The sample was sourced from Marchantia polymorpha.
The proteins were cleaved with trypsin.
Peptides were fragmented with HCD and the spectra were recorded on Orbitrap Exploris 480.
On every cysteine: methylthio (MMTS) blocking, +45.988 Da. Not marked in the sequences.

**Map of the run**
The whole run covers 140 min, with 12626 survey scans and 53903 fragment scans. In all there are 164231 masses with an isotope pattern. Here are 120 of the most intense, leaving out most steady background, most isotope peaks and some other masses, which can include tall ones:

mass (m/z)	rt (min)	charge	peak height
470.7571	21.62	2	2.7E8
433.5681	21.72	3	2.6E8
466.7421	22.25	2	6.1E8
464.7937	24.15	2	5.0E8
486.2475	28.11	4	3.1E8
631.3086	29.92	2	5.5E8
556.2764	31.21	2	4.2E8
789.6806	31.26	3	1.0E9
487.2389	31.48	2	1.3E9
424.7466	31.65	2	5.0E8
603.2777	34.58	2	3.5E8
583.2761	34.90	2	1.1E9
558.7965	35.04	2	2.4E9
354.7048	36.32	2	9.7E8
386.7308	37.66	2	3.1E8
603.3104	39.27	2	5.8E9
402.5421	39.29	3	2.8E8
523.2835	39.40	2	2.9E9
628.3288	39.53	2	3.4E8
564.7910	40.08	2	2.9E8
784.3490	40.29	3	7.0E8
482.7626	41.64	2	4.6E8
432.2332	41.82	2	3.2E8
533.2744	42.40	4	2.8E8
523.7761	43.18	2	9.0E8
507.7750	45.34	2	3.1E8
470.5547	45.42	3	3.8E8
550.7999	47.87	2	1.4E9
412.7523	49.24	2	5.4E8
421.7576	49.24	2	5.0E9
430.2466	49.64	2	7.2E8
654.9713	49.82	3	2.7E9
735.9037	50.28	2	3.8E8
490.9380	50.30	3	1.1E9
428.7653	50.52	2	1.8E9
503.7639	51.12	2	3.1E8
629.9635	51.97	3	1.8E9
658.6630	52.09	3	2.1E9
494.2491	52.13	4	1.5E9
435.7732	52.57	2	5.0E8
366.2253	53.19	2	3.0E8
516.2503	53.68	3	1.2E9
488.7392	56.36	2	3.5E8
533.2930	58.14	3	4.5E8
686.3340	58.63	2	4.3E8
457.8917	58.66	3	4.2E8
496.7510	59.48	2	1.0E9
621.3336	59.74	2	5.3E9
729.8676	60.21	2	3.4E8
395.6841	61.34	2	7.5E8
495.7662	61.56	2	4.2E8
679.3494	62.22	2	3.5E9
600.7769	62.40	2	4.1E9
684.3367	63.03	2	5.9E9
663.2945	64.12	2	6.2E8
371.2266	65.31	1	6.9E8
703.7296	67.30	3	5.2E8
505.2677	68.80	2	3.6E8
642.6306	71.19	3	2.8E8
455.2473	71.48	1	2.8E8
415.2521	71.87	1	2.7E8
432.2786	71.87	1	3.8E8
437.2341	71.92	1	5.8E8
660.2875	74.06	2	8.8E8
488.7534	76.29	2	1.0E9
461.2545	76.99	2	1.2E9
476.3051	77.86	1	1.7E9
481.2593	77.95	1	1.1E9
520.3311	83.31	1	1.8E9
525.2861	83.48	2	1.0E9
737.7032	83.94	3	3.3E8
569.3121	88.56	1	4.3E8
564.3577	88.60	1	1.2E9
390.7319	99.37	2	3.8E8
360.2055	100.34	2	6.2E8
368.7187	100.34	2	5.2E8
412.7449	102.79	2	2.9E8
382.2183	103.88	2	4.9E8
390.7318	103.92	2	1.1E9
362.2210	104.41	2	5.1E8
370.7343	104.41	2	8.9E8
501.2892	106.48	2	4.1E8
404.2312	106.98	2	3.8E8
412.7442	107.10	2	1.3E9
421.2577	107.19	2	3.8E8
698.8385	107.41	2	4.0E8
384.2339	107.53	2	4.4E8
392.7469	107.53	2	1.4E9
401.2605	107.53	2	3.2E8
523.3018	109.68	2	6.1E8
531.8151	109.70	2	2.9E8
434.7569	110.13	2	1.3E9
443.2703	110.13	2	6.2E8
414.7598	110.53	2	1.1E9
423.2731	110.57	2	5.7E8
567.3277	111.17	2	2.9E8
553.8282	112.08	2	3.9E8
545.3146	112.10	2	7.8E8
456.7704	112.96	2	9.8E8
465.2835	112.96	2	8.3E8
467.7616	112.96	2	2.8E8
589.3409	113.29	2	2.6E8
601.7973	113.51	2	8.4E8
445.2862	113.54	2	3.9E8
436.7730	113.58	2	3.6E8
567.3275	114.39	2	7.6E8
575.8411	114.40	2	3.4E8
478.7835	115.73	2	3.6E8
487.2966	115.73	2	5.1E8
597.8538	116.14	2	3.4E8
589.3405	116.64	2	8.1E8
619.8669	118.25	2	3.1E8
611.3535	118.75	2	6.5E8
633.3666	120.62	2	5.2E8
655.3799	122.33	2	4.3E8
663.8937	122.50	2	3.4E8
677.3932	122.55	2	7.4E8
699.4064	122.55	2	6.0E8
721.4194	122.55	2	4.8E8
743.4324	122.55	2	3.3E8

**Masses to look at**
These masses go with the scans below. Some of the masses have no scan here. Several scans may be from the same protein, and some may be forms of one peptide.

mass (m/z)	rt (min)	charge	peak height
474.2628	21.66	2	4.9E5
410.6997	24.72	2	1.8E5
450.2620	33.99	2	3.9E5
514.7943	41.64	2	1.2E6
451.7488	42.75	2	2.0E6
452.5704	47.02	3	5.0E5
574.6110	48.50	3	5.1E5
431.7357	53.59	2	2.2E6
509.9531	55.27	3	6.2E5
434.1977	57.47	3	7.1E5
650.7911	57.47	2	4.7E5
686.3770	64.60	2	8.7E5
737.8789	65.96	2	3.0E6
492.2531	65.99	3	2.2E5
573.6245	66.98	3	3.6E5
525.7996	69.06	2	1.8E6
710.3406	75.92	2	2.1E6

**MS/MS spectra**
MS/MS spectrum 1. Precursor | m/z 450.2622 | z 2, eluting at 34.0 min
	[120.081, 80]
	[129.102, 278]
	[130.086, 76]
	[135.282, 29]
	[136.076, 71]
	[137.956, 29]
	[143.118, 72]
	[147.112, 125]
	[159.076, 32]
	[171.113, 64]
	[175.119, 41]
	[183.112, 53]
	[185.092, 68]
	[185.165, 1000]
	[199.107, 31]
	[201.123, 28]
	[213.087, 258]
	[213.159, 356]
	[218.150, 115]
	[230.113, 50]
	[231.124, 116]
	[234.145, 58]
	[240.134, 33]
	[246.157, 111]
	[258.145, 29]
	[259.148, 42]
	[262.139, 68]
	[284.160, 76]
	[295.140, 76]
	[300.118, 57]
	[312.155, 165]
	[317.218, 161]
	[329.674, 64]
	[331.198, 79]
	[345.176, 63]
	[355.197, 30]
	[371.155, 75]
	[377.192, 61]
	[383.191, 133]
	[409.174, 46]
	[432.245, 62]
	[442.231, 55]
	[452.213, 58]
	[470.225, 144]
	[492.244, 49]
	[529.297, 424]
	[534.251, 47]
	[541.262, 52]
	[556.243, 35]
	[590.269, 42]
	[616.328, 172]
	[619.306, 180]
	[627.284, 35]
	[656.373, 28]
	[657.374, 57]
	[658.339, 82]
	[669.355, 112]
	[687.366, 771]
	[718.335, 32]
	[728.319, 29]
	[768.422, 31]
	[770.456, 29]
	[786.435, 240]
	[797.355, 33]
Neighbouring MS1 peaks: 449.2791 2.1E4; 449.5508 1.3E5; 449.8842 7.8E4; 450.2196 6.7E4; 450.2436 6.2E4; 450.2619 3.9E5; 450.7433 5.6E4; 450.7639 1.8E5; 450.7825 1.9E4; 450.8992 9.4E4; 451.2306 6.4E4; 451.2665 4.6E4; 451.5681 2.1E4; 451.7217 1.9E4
Plausible peptides:
  IVASPDVAK, 99%
Source protein: Clp R domain-containing protein (AXG93_2528s1600, A0A176WPN8)
Assignments: 129.10 [y1-H2O], 130.09 [y1-NH3], 143.12 [int(VA-CO)], 147.11 [y1], 159.08 [int(AS)], 171.11 [int(VA)], 185.09 [int(SP)], 185.17 [a2], 201.12 [y2-NH3], 213.09 [int(PD)], 213.16 [b2], 218.15 [y2], 240.13 [int(VAS-H2O)], 258.15 [int(VAS)], 300.12 [int(SPD)], 312.16 [int(PDV)], 317.22 [y3], 355.20 [int(VASP)], 371.16 [int(ASPD)], 383.19 [int(PDVA)], 432.25 [y4], 529.30 [y5], 616.33 [y6], 669.36 [y7-H2O], 687.37 [y7], 768.42 [y8-H2O], 786.44 [y8]

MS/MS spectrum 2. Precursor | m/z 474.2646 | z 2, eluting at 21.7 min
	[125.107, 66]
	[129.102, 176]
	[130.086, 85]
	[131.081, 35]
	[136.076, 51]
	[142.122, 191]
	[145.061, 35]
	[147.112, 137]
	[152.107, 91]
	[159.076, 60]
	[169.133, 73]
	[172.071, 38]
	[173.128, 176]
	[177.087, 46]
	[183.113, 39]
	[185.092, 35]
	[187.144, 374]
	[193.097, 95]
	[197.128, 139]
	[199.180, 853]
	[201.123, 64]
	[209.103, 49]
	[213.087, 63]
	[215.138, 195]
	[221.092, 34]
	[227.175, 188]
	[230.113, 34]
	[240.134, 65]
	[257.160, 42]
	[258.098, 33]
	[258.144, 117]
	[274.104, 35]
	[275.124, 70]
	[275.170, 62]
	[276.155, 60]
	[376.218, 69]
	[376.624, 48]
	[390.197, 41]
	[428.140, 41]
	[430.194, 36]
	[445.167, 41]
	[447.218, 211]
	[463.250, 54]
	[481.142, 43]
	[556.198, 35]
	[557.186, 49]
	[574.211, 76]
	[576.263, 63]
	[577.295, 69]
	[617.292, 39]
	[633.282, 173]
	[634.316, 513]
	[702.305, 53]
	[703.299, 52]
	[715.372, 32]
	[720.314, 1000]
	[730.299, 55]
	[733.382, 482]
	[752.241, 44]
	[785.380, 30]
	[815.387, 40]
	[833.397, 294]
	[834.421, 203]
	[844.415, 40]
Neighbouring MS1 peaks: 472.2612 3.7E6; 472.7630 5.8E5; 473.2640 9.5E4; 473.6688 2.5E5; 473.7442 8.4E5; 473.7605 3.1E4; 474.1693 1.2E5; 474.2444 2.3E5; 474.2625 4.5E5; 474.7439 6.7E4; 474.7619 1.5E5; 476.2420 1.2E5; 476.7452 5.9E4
Plausible peptides:
  LTVGNSTQK, 90%
Source protein: Uncharacterized protein (AXG93_3911s1610, A0A176W356)
Assignments: 129.10 [y1-H2O], 130.09 [y1-NH3], 147.11 [y1], 187.14 [a2], 197.13 [b2-H2O], 215.14 [b2], 257.16 [y2-H2O], 258.14 [y2-NH3], 275.17 [y2], 376.22 [y3], 463.25 [y4], 577.30 [y5], 617.29 [y6-NH3], 634.32 [y6], 715.37 [y7-H2O], 733.38 [y7], 834.42 [y8]

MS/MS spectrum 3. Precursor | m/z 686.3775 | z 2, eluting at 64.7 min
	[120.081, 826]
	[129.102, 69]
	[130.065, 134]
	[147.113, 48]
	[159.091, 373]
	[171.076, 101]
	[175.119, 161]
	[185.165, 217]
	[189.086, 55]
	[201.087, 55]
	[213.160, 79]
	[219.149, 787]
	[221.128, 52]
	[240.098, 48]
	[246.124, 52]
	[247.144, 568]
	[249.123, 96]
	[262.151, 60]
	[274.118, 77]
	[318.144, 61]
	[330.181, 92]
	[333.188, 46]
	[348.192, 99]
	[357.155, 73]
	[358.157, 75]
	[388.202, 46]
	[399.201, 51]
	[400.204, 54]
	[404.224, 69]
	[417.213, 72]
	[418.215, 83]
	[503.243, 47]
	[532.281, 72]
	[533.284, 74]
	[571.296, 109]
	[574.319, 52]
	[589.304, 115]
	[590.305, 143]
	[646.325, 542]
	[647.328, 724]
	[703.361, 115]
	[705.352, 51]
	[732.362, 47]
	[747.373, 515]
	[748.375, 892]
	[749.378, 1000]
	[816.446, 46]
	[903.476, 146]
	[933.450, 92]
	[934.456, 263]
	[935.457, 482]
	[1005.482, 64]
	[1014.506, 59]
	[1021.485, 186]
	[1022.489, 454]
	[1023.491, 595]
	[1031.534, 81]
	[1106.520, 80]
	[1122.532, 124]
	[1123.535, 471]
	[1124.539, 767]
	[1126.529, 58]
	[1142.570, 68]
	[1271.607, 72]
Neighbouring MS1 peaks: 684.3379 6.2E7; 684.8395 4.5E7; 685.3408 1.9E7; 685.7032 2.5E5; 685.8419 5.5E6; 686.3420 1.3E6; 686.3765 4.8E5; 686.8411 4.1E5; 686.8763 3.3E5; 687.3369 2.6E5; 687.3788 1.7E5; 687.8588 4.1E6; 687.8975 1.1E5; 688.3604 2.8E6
Plausible peptides:
  VIQQSIENELAK, 90%
Source protein: Clp R domain-containing protein (AXG93_2528s1600, A0A176WPN8)
Assignments: 129.10 [y1-H2O], 147.11 [y1], 185.17 [a2], 213.16 [b2], 571.30 [y10-H2O++], 574.32 [y5], 703.36 [y6], 816.45 [y7], 903.48 [y8], 1014.51 [y9-NH3], 1031.53 [y9], 1142.57 [y10-NH3]

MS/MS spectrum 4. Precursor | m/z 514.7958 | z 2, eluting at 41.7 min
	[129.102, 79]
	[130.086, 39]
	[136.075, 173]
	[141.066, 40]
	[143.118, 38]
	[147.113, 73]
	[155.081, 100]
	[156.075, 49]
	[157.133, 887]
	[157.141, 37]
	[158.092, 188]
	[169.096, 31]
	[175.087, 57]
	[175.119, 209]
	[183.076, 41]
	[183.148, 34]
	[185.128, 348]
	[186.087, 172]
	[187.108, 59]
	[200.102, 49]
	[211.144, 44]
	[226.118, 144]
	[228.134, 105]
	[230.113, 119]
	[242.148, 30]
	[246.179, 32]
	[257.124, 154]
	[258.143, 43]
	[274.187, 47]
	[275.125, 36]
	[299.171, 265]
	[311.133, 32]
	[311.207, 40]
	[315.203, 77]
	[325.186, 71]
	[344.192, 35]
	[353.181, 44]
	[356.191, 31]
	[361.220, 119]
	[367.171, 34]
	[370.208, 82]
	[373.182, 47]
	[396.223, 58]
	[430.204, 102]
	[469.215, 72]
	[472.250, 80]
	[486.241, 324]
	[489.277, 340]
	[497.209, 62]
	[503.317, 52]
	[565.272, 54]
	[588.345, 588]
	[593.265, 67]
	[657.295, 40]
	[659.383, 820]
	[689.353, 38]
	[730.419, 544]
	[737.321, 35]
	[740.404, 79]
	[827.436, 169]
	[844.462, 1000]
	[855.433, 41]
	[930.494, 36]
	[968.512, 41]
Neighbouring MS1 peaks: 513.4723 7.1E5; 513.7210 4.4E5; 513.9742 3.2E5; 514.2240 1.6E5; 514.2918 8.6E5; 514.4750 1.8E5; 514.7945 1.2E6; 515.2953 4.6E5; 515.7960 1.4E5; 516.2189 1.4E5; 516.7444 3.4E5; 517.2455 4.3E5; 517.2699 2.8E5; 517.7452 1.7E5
Plausible peptides:
  ALNAAVQSVR, 99%
Source protein: Clp R domain-containing protein (AXG93_2528s1600, A0A176WPN8)
Assignments: 157.13 [a2], 158.09 [y1-NH3], 169.10 [int(SV-H2O)], 175.12 [y1], 185.13 [b2], 186.09 [int(NA)], 187.11 [int(SV)], 228.13 [int(LN)], 242.15 [int(AAV)], 257.12 [int(NAA)], 274.19 [y2], 299.17 [b3], 344.19 [y3-NH3], 353.18 [b4-NH3], 356.19 [int(NAAV)], 361.22 [y3], 370.21 [b4], 472.25 [y4-NH3], 489.28 [y4], 588.35 [y5], 659.38 [y6], 730.42 [y7], 827.44 [y8-NH3], 844.46 [y8]
Likely also present: RTDGYSGSDVSVAVK, charge 3, m/z 514.26; its peaks: 147.11 [y1], 246.18 [y2], 373.18 [b3], 430.20 [b4], 503.32 [y5], 593.27 [b5], 737.32 [b7]

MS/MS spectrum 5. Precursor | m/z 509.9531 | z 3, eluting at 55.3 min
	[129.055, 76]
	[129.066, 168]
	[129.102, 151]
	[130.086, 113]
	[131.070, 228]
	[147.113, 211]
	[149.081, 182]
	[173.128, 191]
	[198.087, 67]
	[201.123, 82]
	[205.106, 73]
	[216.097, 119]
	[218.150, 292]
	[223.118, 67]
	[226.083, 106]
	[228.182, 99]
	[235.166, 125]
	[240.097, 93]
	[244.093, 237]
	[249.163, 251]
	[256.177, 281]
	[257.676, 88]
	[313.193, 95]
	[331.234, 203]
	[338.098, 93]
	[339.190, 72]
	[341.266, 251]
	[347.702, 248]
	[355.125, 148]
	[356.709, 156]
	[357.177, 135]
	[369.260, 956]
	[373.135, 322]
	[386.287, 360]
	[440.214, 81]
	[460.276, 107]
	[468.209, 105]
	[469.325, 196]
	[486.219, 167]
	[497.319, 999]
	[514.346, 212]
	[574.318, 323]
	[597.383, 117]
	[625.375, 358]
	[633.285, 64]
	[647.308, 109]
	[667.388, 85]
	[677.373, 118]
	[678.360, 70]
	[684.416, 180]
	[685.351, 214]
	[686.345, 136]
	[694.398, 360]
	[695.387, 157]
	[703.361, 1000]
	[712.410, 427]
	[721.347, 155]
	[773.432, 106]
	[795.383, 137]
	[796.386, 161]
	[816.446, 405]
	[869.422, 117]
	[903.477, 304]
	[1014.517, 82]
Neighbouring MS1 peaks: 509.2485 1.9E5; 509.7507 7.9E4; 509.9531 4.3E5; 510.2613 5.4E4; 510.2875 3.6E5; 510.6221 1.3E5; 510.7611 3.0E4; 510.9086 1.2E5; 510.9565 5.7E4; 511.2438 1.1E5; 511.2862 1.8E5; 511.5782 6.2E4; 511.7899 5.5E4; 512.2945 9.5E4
Against scan 3, this peptide measures about 156.10 Da heavier. Shared peaks include that scan's y1, y5, y6, y7 and y8. Moved by the same mass: scan 3's b2 to 369.26 (b3 here).
Plausible peptides:
  RVIQQSIENELAK, 99%
Source protein: Clp R domain-containing protein (AXG93_2528s1600, A0A176WPN8)
Assignments: 129.10 [y1-H2O], 130.09 [y1-NH3], 147.11 [y1], 198.09 [int(QS-H2O)], 201.12 [y2-NH3], 216.10 [int(QS)], 218.15 [y2], 226.08 [int(EN-H2O)], 228.18 [a2], 244.09 [int(EN)], 249.16 [b4++], 256.18 [b2], 313.19 [b5++], 331.23 [y3], 341.27 [a3], 347.70 [b6-H2O++], 355.13 [int(ENE-H2O)], 356.71 [b6++], 357.18 [int(IEN)], 369.26 [b3], 373.14 [int(ENE)], 460.28 [y4], 469.33 [a4], 486.22 [int(IENE)], 497.32 [b4], 574.32 [y5], 597.38 [a5], 625.38 [b5], 677.37 [y12-H2O++], 684.42 [a6], 685.35 [y6-H2O], 694.40 [b6-H2O], 695.39 [b6-NH3], 703.36 [y6], 712.41 [b6], 816.45 [y7], 903.48 [y8], 1014.52 [y9-NH3]

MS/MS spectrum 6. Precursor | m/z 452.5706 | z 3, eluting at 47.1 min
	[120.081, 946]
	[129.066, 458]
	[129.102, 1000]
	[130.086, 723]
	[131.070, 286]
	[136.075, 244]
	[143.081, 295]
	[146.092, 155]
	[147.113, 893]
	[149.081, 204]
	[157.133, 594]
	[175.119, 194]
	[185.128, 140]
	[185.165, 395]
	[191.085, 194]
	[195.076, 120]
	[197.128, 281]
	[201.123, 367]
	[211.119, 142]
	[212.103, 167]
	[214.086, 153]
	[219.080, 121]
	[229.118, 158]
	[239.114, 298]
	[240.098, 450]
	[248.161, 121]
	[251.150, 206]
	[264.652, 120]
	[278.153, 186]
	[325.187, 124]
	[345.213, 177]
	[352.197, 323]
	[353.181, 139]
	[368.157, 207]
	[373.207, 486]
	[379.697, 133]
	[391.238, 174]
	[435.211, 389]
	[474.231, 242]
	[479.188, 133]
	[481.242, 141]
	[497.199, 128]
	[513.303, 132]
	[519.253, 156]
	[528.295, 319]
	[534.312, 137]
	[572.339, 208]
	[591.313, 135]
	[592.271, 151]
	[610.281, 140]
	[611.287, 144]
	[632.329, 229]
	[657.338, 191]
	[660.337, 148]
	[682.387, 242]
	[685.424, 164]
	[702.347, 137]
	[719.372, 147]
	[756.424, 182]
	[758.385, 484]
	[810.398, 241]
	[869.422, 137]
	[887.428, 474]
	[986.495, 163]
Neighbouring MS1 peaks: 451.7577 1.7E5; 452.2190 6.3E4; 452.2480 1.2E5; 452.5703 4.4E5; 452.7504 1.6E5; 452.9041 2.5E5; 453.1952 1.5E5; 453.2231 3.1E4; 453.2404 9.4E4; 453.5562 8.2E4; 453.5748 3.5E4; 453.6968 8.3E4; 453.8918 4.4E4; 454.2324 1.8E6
Plausible peptides:
  QQIVETEHLMK, 99%
Source protein: Clp R domain-containing protein (AXG93_2528s1600, A0A176WPN8)
Assignments: 129.10 [y1-H2O], 130.09 [y1-NH3], 147.11 [y1], 239.11 [b2-H2O], 240.10 [b2-NH3], 264.65 [y4++], 278.15 [y2], 352.20 [b3-H2O], 353.18 [b3-NH3], 368.16 [int(TEH)], 379.70 [y6++], 391.24 [y3], 435.21 [y7-H2O++], 474.23 [b8-H2O++], 481.24 [int(TEHL)], 497.20 [int(ETEH)], 528.30 [y4], 657.34 [y5], 758.39 [y6], 810.40 [b7-H2O], 869.42 [y7-H2O], 887.43 [y7], 986.50 [y8]

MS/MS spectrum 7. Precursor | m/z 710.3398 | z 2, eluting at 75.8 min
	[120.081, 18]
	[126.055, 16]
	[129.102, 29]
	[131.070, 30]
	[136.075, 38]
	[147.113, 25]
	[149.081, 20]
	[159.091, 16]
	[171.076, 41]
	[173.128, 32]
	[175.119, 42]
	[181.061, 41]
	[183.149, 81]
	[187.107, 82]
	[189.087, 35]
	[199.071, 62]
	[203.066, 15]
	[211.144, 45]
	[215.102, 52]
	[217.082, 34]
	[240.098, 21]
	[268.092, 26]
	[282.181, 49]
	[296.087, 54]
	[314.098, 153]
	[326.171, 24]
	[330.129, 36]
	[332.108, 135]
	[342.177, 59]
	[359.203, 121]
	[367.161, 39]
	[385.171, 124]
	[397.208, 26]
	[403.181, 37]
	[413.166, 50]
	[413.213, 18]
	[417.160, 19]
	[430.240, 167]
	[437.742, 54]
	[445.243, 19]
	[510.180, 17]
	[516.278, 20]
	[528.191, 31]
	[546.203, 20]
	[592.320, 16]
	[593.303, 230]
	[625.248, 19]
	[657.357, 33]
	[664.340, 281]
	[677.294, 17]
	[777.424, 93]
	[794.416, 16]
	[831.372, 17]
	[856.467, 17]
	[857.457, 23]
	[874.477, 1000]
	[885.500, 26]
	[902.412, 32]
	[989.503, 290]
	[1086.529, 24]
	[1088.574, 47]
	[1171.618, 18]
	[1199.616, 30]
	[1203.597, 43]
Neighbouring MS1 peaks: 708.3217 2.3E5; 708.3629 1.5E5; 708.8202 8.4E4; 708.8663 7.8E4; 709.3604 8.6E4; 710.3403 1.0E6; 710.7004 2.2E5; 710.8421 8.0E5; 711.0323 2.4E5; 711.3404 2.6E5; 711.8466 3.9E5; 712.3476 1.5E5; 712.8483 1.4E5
Plausible peptides:
  ESDVDPLAYAPSR, 99%
Source protein: Clp R domain-containing protein (AXG93_2528s1600, A0A176WPN8)
Assignments: 136.08 [Imm-Y], 175.12 [y1], 183.15 [int(PL-CO)], 187.11 [int(DV-CO)], 189.09 [a2], 199.07 [b2-H2O], 203.07 [int(SD)], 211.14 [int(PL)], 215.10 [int(DV)], 217.08 [b2], 282.18 [int(PLA)], 314.10 [b3-H2O], 326.17 [int(DPL)], 330.13 [int(DVD)], 332.11 [b3], 342.18 [y3-NH3], 359.20 [y3], 397.21 [int(DPLA)], 413.17 [b4-H2O], 413.21 [y4-NH3], 417.16 [int(SDVD)], 430.24 [y4], 437.74 [y8++], 445.24 [int(PLAY)], 516.28 [int(PLAYA)], 528.19 [b5-H2O], 546.20 [b5], 593.30 [y5], 625.25 [b6-H2O], 664.34 [y6], 777.42 [y7], 856.47 [y8-H2O], 857.46 [y8-NH3], 874.48 [y8], 989.50 [y9], 1088.57 [y10], 1203.60 [y11]

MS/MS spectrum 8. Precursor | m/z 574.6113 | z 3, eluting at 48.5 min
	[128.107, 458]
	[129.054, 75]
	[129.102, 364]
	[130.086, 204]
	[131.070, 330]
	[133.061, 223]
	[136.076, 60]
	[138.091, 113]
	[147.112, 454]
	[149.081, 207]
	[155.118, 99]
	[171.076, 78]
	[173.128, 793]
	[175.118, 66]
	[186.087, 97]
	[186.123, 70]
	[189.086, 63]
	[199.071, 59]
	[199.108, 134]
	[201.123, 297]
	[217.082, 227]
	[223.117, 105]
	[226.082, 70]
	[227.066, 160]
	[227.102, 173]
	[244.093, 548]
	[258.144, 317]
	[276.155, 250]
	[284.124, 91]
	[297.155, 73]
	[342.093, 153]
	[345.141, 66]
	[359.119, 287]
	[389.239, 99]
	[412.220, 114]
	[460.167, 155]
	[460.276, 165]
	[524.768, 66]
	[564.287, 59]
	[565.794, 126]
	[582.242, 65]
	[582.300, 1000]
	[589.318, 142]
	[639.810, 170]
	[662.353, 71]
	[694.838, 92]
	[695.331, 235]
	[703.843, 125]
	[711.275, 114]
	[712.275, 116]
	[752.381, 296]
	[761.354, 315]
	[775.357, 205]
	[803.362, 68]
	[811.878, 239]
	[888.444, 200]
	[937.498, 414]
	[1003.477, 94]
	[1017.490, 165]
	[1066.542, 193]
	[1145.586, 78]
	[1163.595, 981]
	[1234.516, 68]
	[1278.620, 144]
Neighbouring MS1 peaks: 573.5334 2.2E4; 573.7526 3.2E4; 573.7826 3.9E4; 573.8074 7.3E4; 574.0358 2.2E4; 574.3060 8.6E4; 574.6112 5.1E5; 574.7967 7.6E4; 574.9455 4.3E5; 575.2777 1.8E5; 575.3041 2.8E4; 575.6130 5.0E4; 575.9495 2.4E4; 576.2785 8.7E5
Plausible peptides:
  VTDQDPEGKYEALEK, 99%
Source protein: Clp R domain-containing protein (AXG93_2528s1600, A0A176WPN8)
Assignments: 129.10 [y1-H2O], 130.09 [y1-NH3], 136.08 [Imm-Y], 147.11 [y1], 173.13 [a2], 186.12 [int(GK)], 189.09 [int(TD-CO)], 199.07 [int(TD-H2O)], 199.11 [int(PE-CO)], 201.12 [b2], 217.08 [int(TD)], 227.10 [int(PE)], 244.09 [int(DQ)], 258.14 [y2-H2O], 276.16 [y2], 284.12 [int(PEG)], 345.14 [int(TDQ)], 359.12 [int(DQD)], 389.24 [y3], 412.22 [int(PEGK)], 460.17 [int(TDQD)], 460.28 [y4], 524.77 [y9-H2O++], 582.30 [y10++], 589.32 [y5], 639.81 [y11++], 694.84 [y12-H2O++], 695.33 [y12-NH3++], 703.84 [y12++], 752.38 [y6], 761.35 [y13++], 803.36 [y14-NH3++], 811.88 [y14++], 937.50 [y8], 1066.54 [y9], 1145.59 [y10-H2O], 1163.60 [y10], 1278.62 [y11]

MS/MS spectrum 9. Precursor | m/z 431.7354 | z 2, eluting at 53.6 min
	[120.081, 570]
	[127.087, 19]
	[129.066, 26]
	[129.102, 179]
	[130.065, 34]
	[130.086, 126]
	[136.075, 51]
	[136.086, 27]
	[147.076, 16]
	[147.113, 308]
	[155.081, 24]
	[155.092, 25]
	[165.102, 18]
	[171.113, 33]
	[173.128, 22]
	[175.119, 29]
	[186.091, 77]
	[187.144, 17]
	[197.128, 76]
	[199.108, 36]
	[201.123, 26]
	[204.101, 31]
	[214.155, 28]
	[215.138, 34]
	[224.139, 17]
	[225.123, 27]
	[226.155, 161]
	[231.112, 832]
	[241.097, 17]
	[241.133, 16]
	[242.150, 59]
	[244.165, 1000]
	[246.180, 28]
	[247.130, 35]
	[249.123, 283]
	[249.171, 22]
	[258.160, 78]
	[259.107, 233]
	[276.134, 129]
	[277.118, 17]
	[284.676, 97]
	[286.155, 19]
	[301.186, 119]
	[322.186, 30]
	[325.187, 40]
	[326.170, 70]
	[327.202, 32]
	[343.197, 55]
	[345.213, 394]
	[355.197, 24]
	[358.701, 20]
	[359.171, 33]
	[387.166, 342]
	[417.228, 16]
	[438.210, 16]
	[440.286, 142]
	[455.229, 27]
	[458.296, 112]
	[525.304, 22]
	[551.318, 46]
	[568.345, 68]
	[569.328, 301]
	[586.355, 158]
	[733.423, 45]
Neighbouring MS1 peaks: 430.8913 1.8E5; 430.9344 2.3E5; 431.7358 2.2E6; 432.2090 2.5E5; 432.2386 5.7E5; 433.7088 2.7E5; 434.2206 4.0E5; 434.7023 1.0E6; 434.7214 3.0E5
Plausible peptides:
  EFQLTPK, 99%
Source protein: Clp R domain-containing protein (AXG93_2528s1600, A0A176WPN8)
Assignments: 120.08 [Imm-F], 129.10 [y1-H2O], 130.09 [y1-NH3], 147.11 [y1], 171.11 [int(TP-CO)], 187.14 [int(LT-CO)], 197.13 [int(LT-H2O)], 199.11 [int(TP)], 214.16 [int(QL-CO)], 215.14 [int(LT)], 226.16 [y2-H2O], 242.15 [int(QL)], 244.17 [y2], 249.12 [a2], 259.11 [b2-H2O], 276.13 [int(FQ)], 277.12 [b2], 284.68 [y5-H2O++], 325.19 [int(QLT-H2O)], 327.20 [y3-H2O], 343.20 [int(QLT)], 345.21 [y3], 358.70 [y6-NH3++], 387.17 [b3-H2O], 440.29 [y4-H2O], 458.30 [y4], 568.35 [y5-H2O], 569.33 [y5-NH3], 586.36 [y5], 733.42 [y6]

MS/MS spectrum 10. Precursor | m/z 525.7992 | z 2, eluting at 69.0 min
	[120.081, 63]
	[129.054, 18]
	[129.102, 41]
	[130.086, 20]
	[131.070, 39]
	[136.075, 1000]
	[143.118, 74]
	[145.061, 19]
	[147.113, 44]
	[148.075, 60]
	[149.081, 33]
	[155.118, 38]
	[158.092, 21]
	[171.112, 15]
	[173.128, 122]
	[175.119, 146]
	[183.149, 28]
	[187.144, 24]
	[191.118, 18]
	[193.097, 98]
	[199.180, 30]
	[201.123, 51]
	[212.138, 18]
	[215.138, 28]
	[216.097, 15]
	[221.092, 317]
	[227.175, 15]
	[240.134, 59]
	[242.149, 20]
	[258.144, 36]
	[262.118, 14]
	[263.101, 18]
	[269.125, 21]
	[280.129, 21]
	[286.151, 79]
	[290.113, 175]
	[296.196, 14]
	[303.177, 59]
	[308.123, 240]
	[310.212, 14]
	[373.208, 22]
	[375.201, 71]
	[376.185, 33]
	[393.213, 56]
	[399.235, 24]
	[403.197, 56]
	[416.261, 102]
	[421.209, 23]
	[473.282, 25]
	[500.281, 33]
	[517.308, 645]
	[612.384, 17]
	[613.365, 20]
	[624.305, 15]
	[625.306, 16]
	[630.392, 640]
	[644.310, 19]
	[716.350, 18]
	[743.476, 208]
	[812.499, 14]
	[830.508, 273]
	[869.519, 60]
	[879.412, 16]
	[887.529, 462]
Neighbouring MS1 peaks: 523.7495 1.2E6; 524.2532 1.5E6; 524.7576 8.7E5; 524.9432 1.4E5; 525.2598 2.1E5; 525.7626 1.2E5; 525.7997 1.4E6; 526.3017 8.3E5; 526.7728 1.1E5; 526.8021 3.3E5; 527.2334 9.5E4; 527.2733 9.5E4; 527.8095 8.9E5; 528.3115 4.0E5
Plausible peptides:
  YGSLITLQR, 99%
Source protein: Clp R domain-containing protein (AXG93_2528s1600, A0A176WPN8)
Assignments: 136.08 [Imm-Y], 145.06 [int(GS)], 158.09 [y1-NH3], 173.13 [int(SL-CO)], 175.12 [y1], 187.14 [int(IT-CO)], 193.10 [a2], 199.18 [int(LI-CO)], 201.12 [int(SL)], 215.14 [int(IT)], 221.09 [b2], 227.18 [int(LI)], 240.13 [int(GSL-H2O)], 242.15 [int(LQ)], 258.14 [int(GSL)], 280.13 [a3], 286.15 [y2-NH3], 290.11 [b3-H2O], 303.18 [y2], 308.12 [b3], 393.21 [a4], 399.24 [y3-NH3], 403.20 [b4-H2O], 416.26 [y3], 421.21 [b4], 500.28 [y4-NH3], 517.31 [y4], 612.38 [y5-H2O], 613.37 [y5-NH3], 630.39 [y5], 743.48 [y6], 812.50 [y7-H2O], 830.51 [y7], 869.52 [y8-H2O], 887.53 [y8]

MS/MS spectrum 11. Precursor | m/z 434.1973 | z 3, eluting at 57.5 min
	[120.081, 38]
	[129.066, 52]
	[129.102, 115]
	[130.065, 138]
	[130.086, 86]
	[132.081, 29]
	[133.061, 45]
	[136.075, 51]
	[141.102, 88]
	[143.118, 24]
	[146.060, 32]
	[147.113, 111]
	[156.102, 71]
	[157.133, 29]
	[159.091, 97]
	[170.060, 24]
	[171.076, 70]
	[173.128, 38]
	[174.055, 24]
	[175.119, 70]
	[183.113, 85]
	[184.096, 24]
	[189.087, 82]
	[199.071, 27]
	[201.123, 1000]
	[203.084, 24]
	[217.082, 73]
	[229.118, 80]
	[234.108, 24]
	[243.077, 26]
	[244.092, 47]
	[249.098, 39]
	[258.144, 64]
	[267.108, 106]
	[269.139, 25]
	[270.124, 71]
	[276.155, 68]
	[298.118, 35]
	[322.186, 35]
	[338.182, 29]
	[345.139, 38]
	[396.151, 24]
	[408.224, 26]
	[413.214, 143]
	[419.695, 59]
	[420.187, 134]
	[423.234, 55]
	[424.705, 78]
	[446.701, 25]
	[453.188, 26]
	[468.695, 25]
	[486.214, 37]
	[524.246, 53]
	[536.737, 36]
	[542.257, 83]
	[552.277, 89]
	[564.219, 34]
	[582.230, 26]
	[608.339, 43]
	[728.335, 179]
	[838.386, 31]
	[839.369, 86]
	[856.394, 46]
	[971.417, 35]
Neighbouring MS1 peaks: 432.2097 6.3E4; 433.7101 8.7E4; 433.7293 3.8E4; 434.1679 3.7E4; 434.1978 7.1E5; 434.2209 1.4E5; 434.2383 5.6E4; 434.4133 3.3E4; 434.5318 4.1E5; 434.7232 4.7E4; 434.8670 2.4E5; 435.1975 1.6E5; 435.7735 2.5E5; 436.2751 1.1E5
Plausible peptides:
  DLTDQWEHEK, 99%
Source protein: Clp R domain-containing protein (AXG93_2528s1600, A0A176WPN8)
Assignments: 129.10 [y1-H2O], 130.09 [y1-NH3], 147.11 [y1], 159.09 [Imm-W], 189.09 [int(TD-CO)], 199.07 [int(TD-H2O)], 201.12 [a2], 217.08 [int(TD)], 229.12 [b2], 244.09 [int(DQ)], 249.10 [int(EH-H2O)], 258.14 [y2-H2O], 267.11 [int(EH)], 276.16 [y2], 345.14 [int(TDQ)], 396.15 [int(EHE)], 413.21 [y3], 419.70 [y6-H2O++], 420.19 [y6-NH3++], 453.19 [int(WEH)], 486.21 [y7++], 524.25 [y4-H2O], 536.74 [y8++], 542.26 [y4], 582.23 [int(WEHE)], 728.34 [y5], 838.39 [y6-H2O], 839.37 [y6-NH3], 856.39 [y6], 971.42 [y7]

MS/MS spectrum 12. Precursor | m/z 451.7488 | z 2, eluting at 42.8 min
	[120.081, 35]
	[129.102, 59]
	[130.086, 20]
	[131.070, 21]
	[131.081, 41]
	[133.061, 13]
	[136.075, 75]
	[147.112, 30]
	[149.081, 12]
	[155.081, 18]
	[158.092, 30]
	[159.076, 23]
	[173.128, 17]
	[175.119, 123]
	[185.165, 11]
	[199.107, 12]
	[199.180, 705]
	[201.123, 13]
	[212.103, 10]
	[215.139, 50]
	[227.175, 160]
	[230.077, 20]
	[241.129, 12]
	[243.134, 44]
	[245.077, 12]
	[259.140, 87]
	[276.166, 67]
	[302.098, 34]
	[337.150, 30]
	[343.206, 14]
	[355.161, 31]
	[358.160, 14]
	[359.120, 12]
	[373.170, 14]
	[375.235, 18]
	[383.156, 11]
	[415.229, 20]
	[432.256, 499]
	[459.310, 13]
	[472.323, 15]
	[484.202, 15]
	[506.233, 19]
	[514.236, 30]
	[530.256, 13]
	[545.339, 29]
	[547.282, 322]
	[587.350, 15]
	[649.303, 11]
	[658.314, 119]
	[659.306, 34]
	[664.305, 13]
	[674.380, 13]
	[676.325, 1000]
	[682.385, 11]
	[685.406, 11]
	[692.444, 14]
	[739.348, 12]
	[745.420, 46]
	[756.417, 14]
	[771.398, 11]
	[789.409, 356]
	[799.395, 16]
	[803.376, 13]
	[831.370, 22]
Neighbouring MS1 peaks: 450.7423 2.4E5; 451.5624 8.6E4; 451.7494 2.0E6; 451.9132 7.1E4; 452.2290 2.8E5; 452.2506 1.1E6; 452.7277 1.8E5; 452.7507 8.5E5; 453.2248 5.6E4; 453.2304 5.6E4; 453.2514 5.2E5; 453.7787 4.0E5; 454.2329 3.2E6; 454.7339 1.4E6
Plausible peptides:
  LLEDGVTR, 99%
Source protein: Uncharacterized protein (AXG93_3911s1410, A0A176W340)
Assignments: 158.09 [y1-NH3], 173.13 [int(VT-CO)], 175.12 [y1], 199.18 [a2], 201.12 [int(VT)], 215.14 [int(LE-CO)], 227.18 [b2], 243.13 [int(LE)], 245.08 [int(ED)], 259.14 [y2-NH3], 276.17 [y2], 302.10 [int(EDG)], 358.16 [int(LED)], 373.17 [int(DGVT)], 375.24 [y3], 415.23 [y4-NH3], 432.26 [y4], 530.26 [y5-NH3], 547.28 [y5], 658.31 [y6-H2O], 676.33 [y6], 771.40 [y7-H2O], 789.41 [y7]

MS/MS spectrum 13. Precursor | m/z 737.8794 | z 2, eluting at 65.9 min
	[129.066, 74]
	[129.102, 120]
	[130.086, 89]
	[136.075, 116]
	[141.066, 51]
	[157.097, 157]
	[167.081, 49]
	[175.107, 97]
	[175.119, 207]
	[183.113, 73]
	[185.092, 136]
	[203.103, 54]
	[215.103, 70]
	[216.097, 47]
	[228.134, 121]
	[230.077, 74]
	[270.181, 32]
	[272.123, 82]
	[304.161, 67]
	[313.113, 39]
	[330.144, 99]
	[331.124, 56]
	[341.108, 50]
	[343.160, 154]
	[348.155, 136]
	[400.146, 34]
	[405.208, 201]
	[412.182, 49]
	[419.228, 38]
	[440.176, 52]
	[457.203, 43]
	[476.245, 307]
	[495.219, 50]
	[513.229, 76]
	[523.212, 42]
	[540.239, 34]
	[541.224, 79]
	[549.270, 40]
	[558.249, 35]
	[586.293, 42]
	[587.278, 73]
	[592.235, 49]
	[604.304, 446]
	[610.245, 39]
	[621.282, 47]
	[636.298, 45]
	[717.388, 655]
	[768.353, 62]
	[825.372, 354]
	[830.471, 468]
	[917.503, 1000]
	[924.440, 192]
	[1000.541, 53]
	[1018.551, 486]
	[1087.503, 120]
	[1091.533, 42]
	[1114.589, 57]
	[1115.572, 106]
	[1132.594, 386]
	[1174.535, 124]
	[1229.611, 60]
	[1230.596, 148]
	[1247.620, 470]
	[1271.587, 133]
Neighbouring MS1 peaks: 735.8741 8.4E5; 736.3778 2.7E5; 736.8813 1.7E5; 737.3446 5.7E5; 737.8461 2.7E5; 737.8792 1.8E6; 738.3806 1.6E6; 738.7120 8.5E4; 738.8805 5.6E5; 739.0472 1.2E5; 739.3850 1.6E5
Plausible peptides:
  AGVDNTSLLQATER, 99%
Source protein: Clp R domain-containing protein (AXG93_2528s1600, A0A176WPN8)
Assignments: 129.07 [b2], 129.10 [int(GV-CO)], 157.10 [int(GV)], 175.12 [y1], 215.10 [int(VD)], 216.10 [int(NT)], 228.13 [b3], 230.08 [int(DN)], 272.12 [int(GVD)], 304.16 [y2], 313.11 [int(DNT-H2O)], 331.12 [int(DNT)], 343.16 [b4], 405.21 [y3], 440.18 [b5-NH3], 457.20 [b5], 476.25 [y4], 540.24 [b6-H2O], 541.22 [b6-NH3], 558.25 [b6], 586.29 [y5-H2O], 587.28 [y5-NH3], 604.30 [y5], 717.39 [y6], 830.47 [y7], 917.50 [y8], 1000.54 [y9-H2O], 1018.55 [y9], 1114.59 [y10-H2O], 1115.57 [y10-NH3], 1132.59 [y10], 1229.61 [y11-H2O], 1230.60 [y11-NH3], 1247.62 [y11]
Likely also present: TTPSYVGFTDTER, charge 2, m/z 737.35; its peaks: 203.10 [b2], 621.28 [y5], 768.35 [y6], 825.37 [y7], 924.44 [y8], 1087.50 [y9], 1174.54 [y10], 1271.59 [y11]

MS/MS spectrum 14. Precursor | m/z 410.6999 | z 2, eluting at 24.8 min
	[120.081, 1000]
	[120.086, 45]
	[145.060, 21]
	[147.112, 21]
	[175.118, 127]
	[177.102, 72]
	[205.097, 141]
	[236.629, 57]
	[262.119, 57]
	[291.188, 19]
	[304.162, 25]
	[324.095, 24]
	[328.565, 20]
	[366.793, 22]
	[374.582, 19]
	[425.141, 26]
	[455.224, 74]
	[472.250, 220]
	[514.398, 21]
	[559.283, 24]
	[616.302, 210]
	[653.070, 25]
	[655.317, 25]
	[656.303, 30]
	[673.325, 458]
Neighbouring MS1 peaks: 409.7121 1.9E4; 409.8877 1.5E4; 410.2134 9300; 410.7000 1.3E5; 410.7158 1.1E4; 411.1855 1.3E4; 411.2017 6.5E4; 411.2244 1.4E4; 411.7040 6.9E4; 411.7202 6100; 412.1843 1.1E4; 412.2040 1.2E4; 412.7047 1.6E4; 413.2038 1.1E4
Plausible peptides:
  FGGSPAER, 99%
Source protein: Uncharacterized protein (AXG93_3911s1410, A0A176W340)
Assignments: 120.08 [Imm-F], 145.06 [int(GS)], 175.12 [y1], 177.10 [a2], 205.10 [b2], 236.63 [y4++], 262.12 [b3], 304.16 [y2], 455.22 [y4-NH3], 472.25 [y4], 559.28 [y5], 616.30 [y6], 655.32 [y7-H2O], 656.30 [y7-NH3], 673.33 [y7]

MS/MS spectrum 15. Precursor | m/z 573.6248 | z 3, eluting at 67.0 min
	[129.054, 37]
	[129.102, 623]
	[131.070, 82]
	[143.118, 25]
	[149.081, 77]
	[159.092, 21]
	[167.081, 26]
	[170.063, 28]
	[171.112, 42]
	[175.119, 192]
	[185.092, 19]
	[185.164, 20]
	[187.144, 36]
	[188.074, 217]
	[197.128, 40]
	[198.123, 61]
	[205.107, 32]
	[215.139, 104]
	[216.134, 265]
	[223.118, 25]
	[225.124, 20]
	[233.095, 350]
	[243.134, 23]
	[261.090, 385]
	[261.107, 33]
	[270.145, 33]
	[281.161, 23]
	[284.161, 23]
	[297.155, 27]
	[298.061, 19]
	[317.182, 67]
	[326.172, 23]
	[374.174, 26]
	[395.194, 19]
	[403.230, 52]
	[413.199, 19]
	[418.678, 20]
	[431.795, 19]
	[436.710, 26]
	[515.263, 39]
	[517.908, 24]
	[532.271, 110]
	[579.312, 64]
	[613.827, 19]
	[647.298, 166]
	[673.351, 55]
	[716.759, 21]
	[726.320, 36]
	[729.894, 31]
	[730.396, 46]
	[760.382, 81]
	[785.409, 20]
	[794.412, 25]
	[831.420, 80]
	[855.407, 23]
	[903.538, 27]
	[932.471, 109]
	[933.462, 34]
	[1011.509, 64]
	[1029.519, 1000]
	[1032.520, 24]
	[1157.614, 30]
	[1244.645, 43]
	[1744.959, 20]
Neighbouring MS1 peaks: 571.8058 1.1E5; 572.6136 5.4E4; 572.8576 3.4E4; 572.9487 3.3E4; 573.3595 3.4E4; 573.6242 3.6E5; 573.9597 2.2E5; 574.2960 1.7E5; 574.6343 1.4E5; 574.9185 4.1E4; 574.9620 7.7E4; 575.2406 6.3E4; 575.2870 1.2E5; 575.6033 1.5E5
Plausible peptides:
  MEITSKPTALDEIDR, 99%
Source protein: Clp R domain-containing protein (AXG93_2528s1600, A0A176WPN8)
Assignments: 175.12 [y1], 187.14 [int(IT-CO)], 197.13 [int(IT-H2O)], 198.12 [int(SK-H2O)], 215.14 [int(IT)], 216.13 [int(SK)], 225.12 [int(EI-H2O)], 233.10 [a2], 243.13 [int(EI)], 261.09 [b2], 270.15 [int(PTA)], 317.18 [int(TSK)], 374.17 [b3], 403.23 [y3], 515.26 [y9++], 532.27 [y4], 579.31 [y10++], 613.83 [y11-H2O++], 647.30 [y5], 673.35 [y12++], 729.89 [y13++], 730.40 [y13++ isotope], 760.38 [y6], 785.41 [y14-H2O++], 794.41 [y14++], 831.42 [y7], 932.47 [y8], 1011.51 [y9-H2O], 1029.52 [y9], 1157.61 [y10], 1244.65 [y11]

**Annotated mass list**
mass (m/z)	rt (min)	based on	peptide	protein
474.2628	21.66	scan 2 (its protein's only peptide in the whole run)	LTVGNSTQK	Uncharacterized protein (A0A176W356) (rests on one peptide)
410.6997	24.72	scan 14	FGGSPAER	Uncharacterized protein (A0A176W340)
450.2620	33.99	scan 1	IVASPDVAK	Clp R domain-containing protein (A0A176WPN8)
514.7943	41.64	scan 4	ALNAAVQSVR	Clp R domain-containing protein (A0A176WPN8)
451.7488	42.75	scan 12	LLEDGVTR	Uncharacterized protein (A0A176W340)
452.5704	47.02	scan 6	QQIVETEHLMK	Clp R domain-containing protein (A0A176WPN8)
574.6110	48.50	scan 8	VTDQDPEGKYEALEK	Clp R domain-containing protein (A0A176WPN8)
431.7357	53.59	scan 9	EFQLTPK	Clp R domain-containing protein (A0A176WPN8)
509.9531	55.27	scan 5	RVIQQSIENELAK	Clp R domain-containing protein (A0A176WPN8)
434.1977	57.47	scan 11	DLTDQWEHEK	Clp R domain-containing protein (A0A176WPN8)
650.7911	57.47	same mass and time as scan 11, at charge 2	DLTDQWEHEK	Clp R domain-containing protein (A0A176WPN8)
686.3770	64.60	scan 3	VIQQSIENELAK	Clp R domain-containing protein (A0A176WPN8)
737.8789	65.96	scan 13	AGVDNTSLLQATER	Clp R domain-containing protein (A0A176WPN8)
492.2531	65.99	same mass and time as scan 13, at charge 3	AGVDNTSLLQATER	Clp R domain-containing protein (A0A176WPN8)
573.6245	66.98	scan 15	MEITSKPTALDEIDR	Clp R domain-containing protein (A0A176WPN8)
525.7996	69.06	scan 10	YGSLITLQR	Clp R domain-containing protein (A0A176WPN8)
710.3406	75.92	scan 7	ESDVDPLAYAPSR	Clp R domain-containing protein (A0A176WPN8)

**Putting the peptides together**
- Scans 1, 3, 4, 5, 6, 7, 8, 9, 10, 11, 13 and 15: 12 peptides of Clp R domain-containing protein (AXG93_2528s1600, A0A176WPN8). These scans cover residues 120-128, 132-142, 159-172, 234-250, 255-269, 509-523, 563-572, 609-617, 935-947 and 994-1006 of its 1006 residues.
- Scans 12 and 14: 2 peptides of Uncharacterized protein (AXG93_3911s1410, A0A176W340). These scans cover residues 508-515 and 661-668 of its 1273 residues.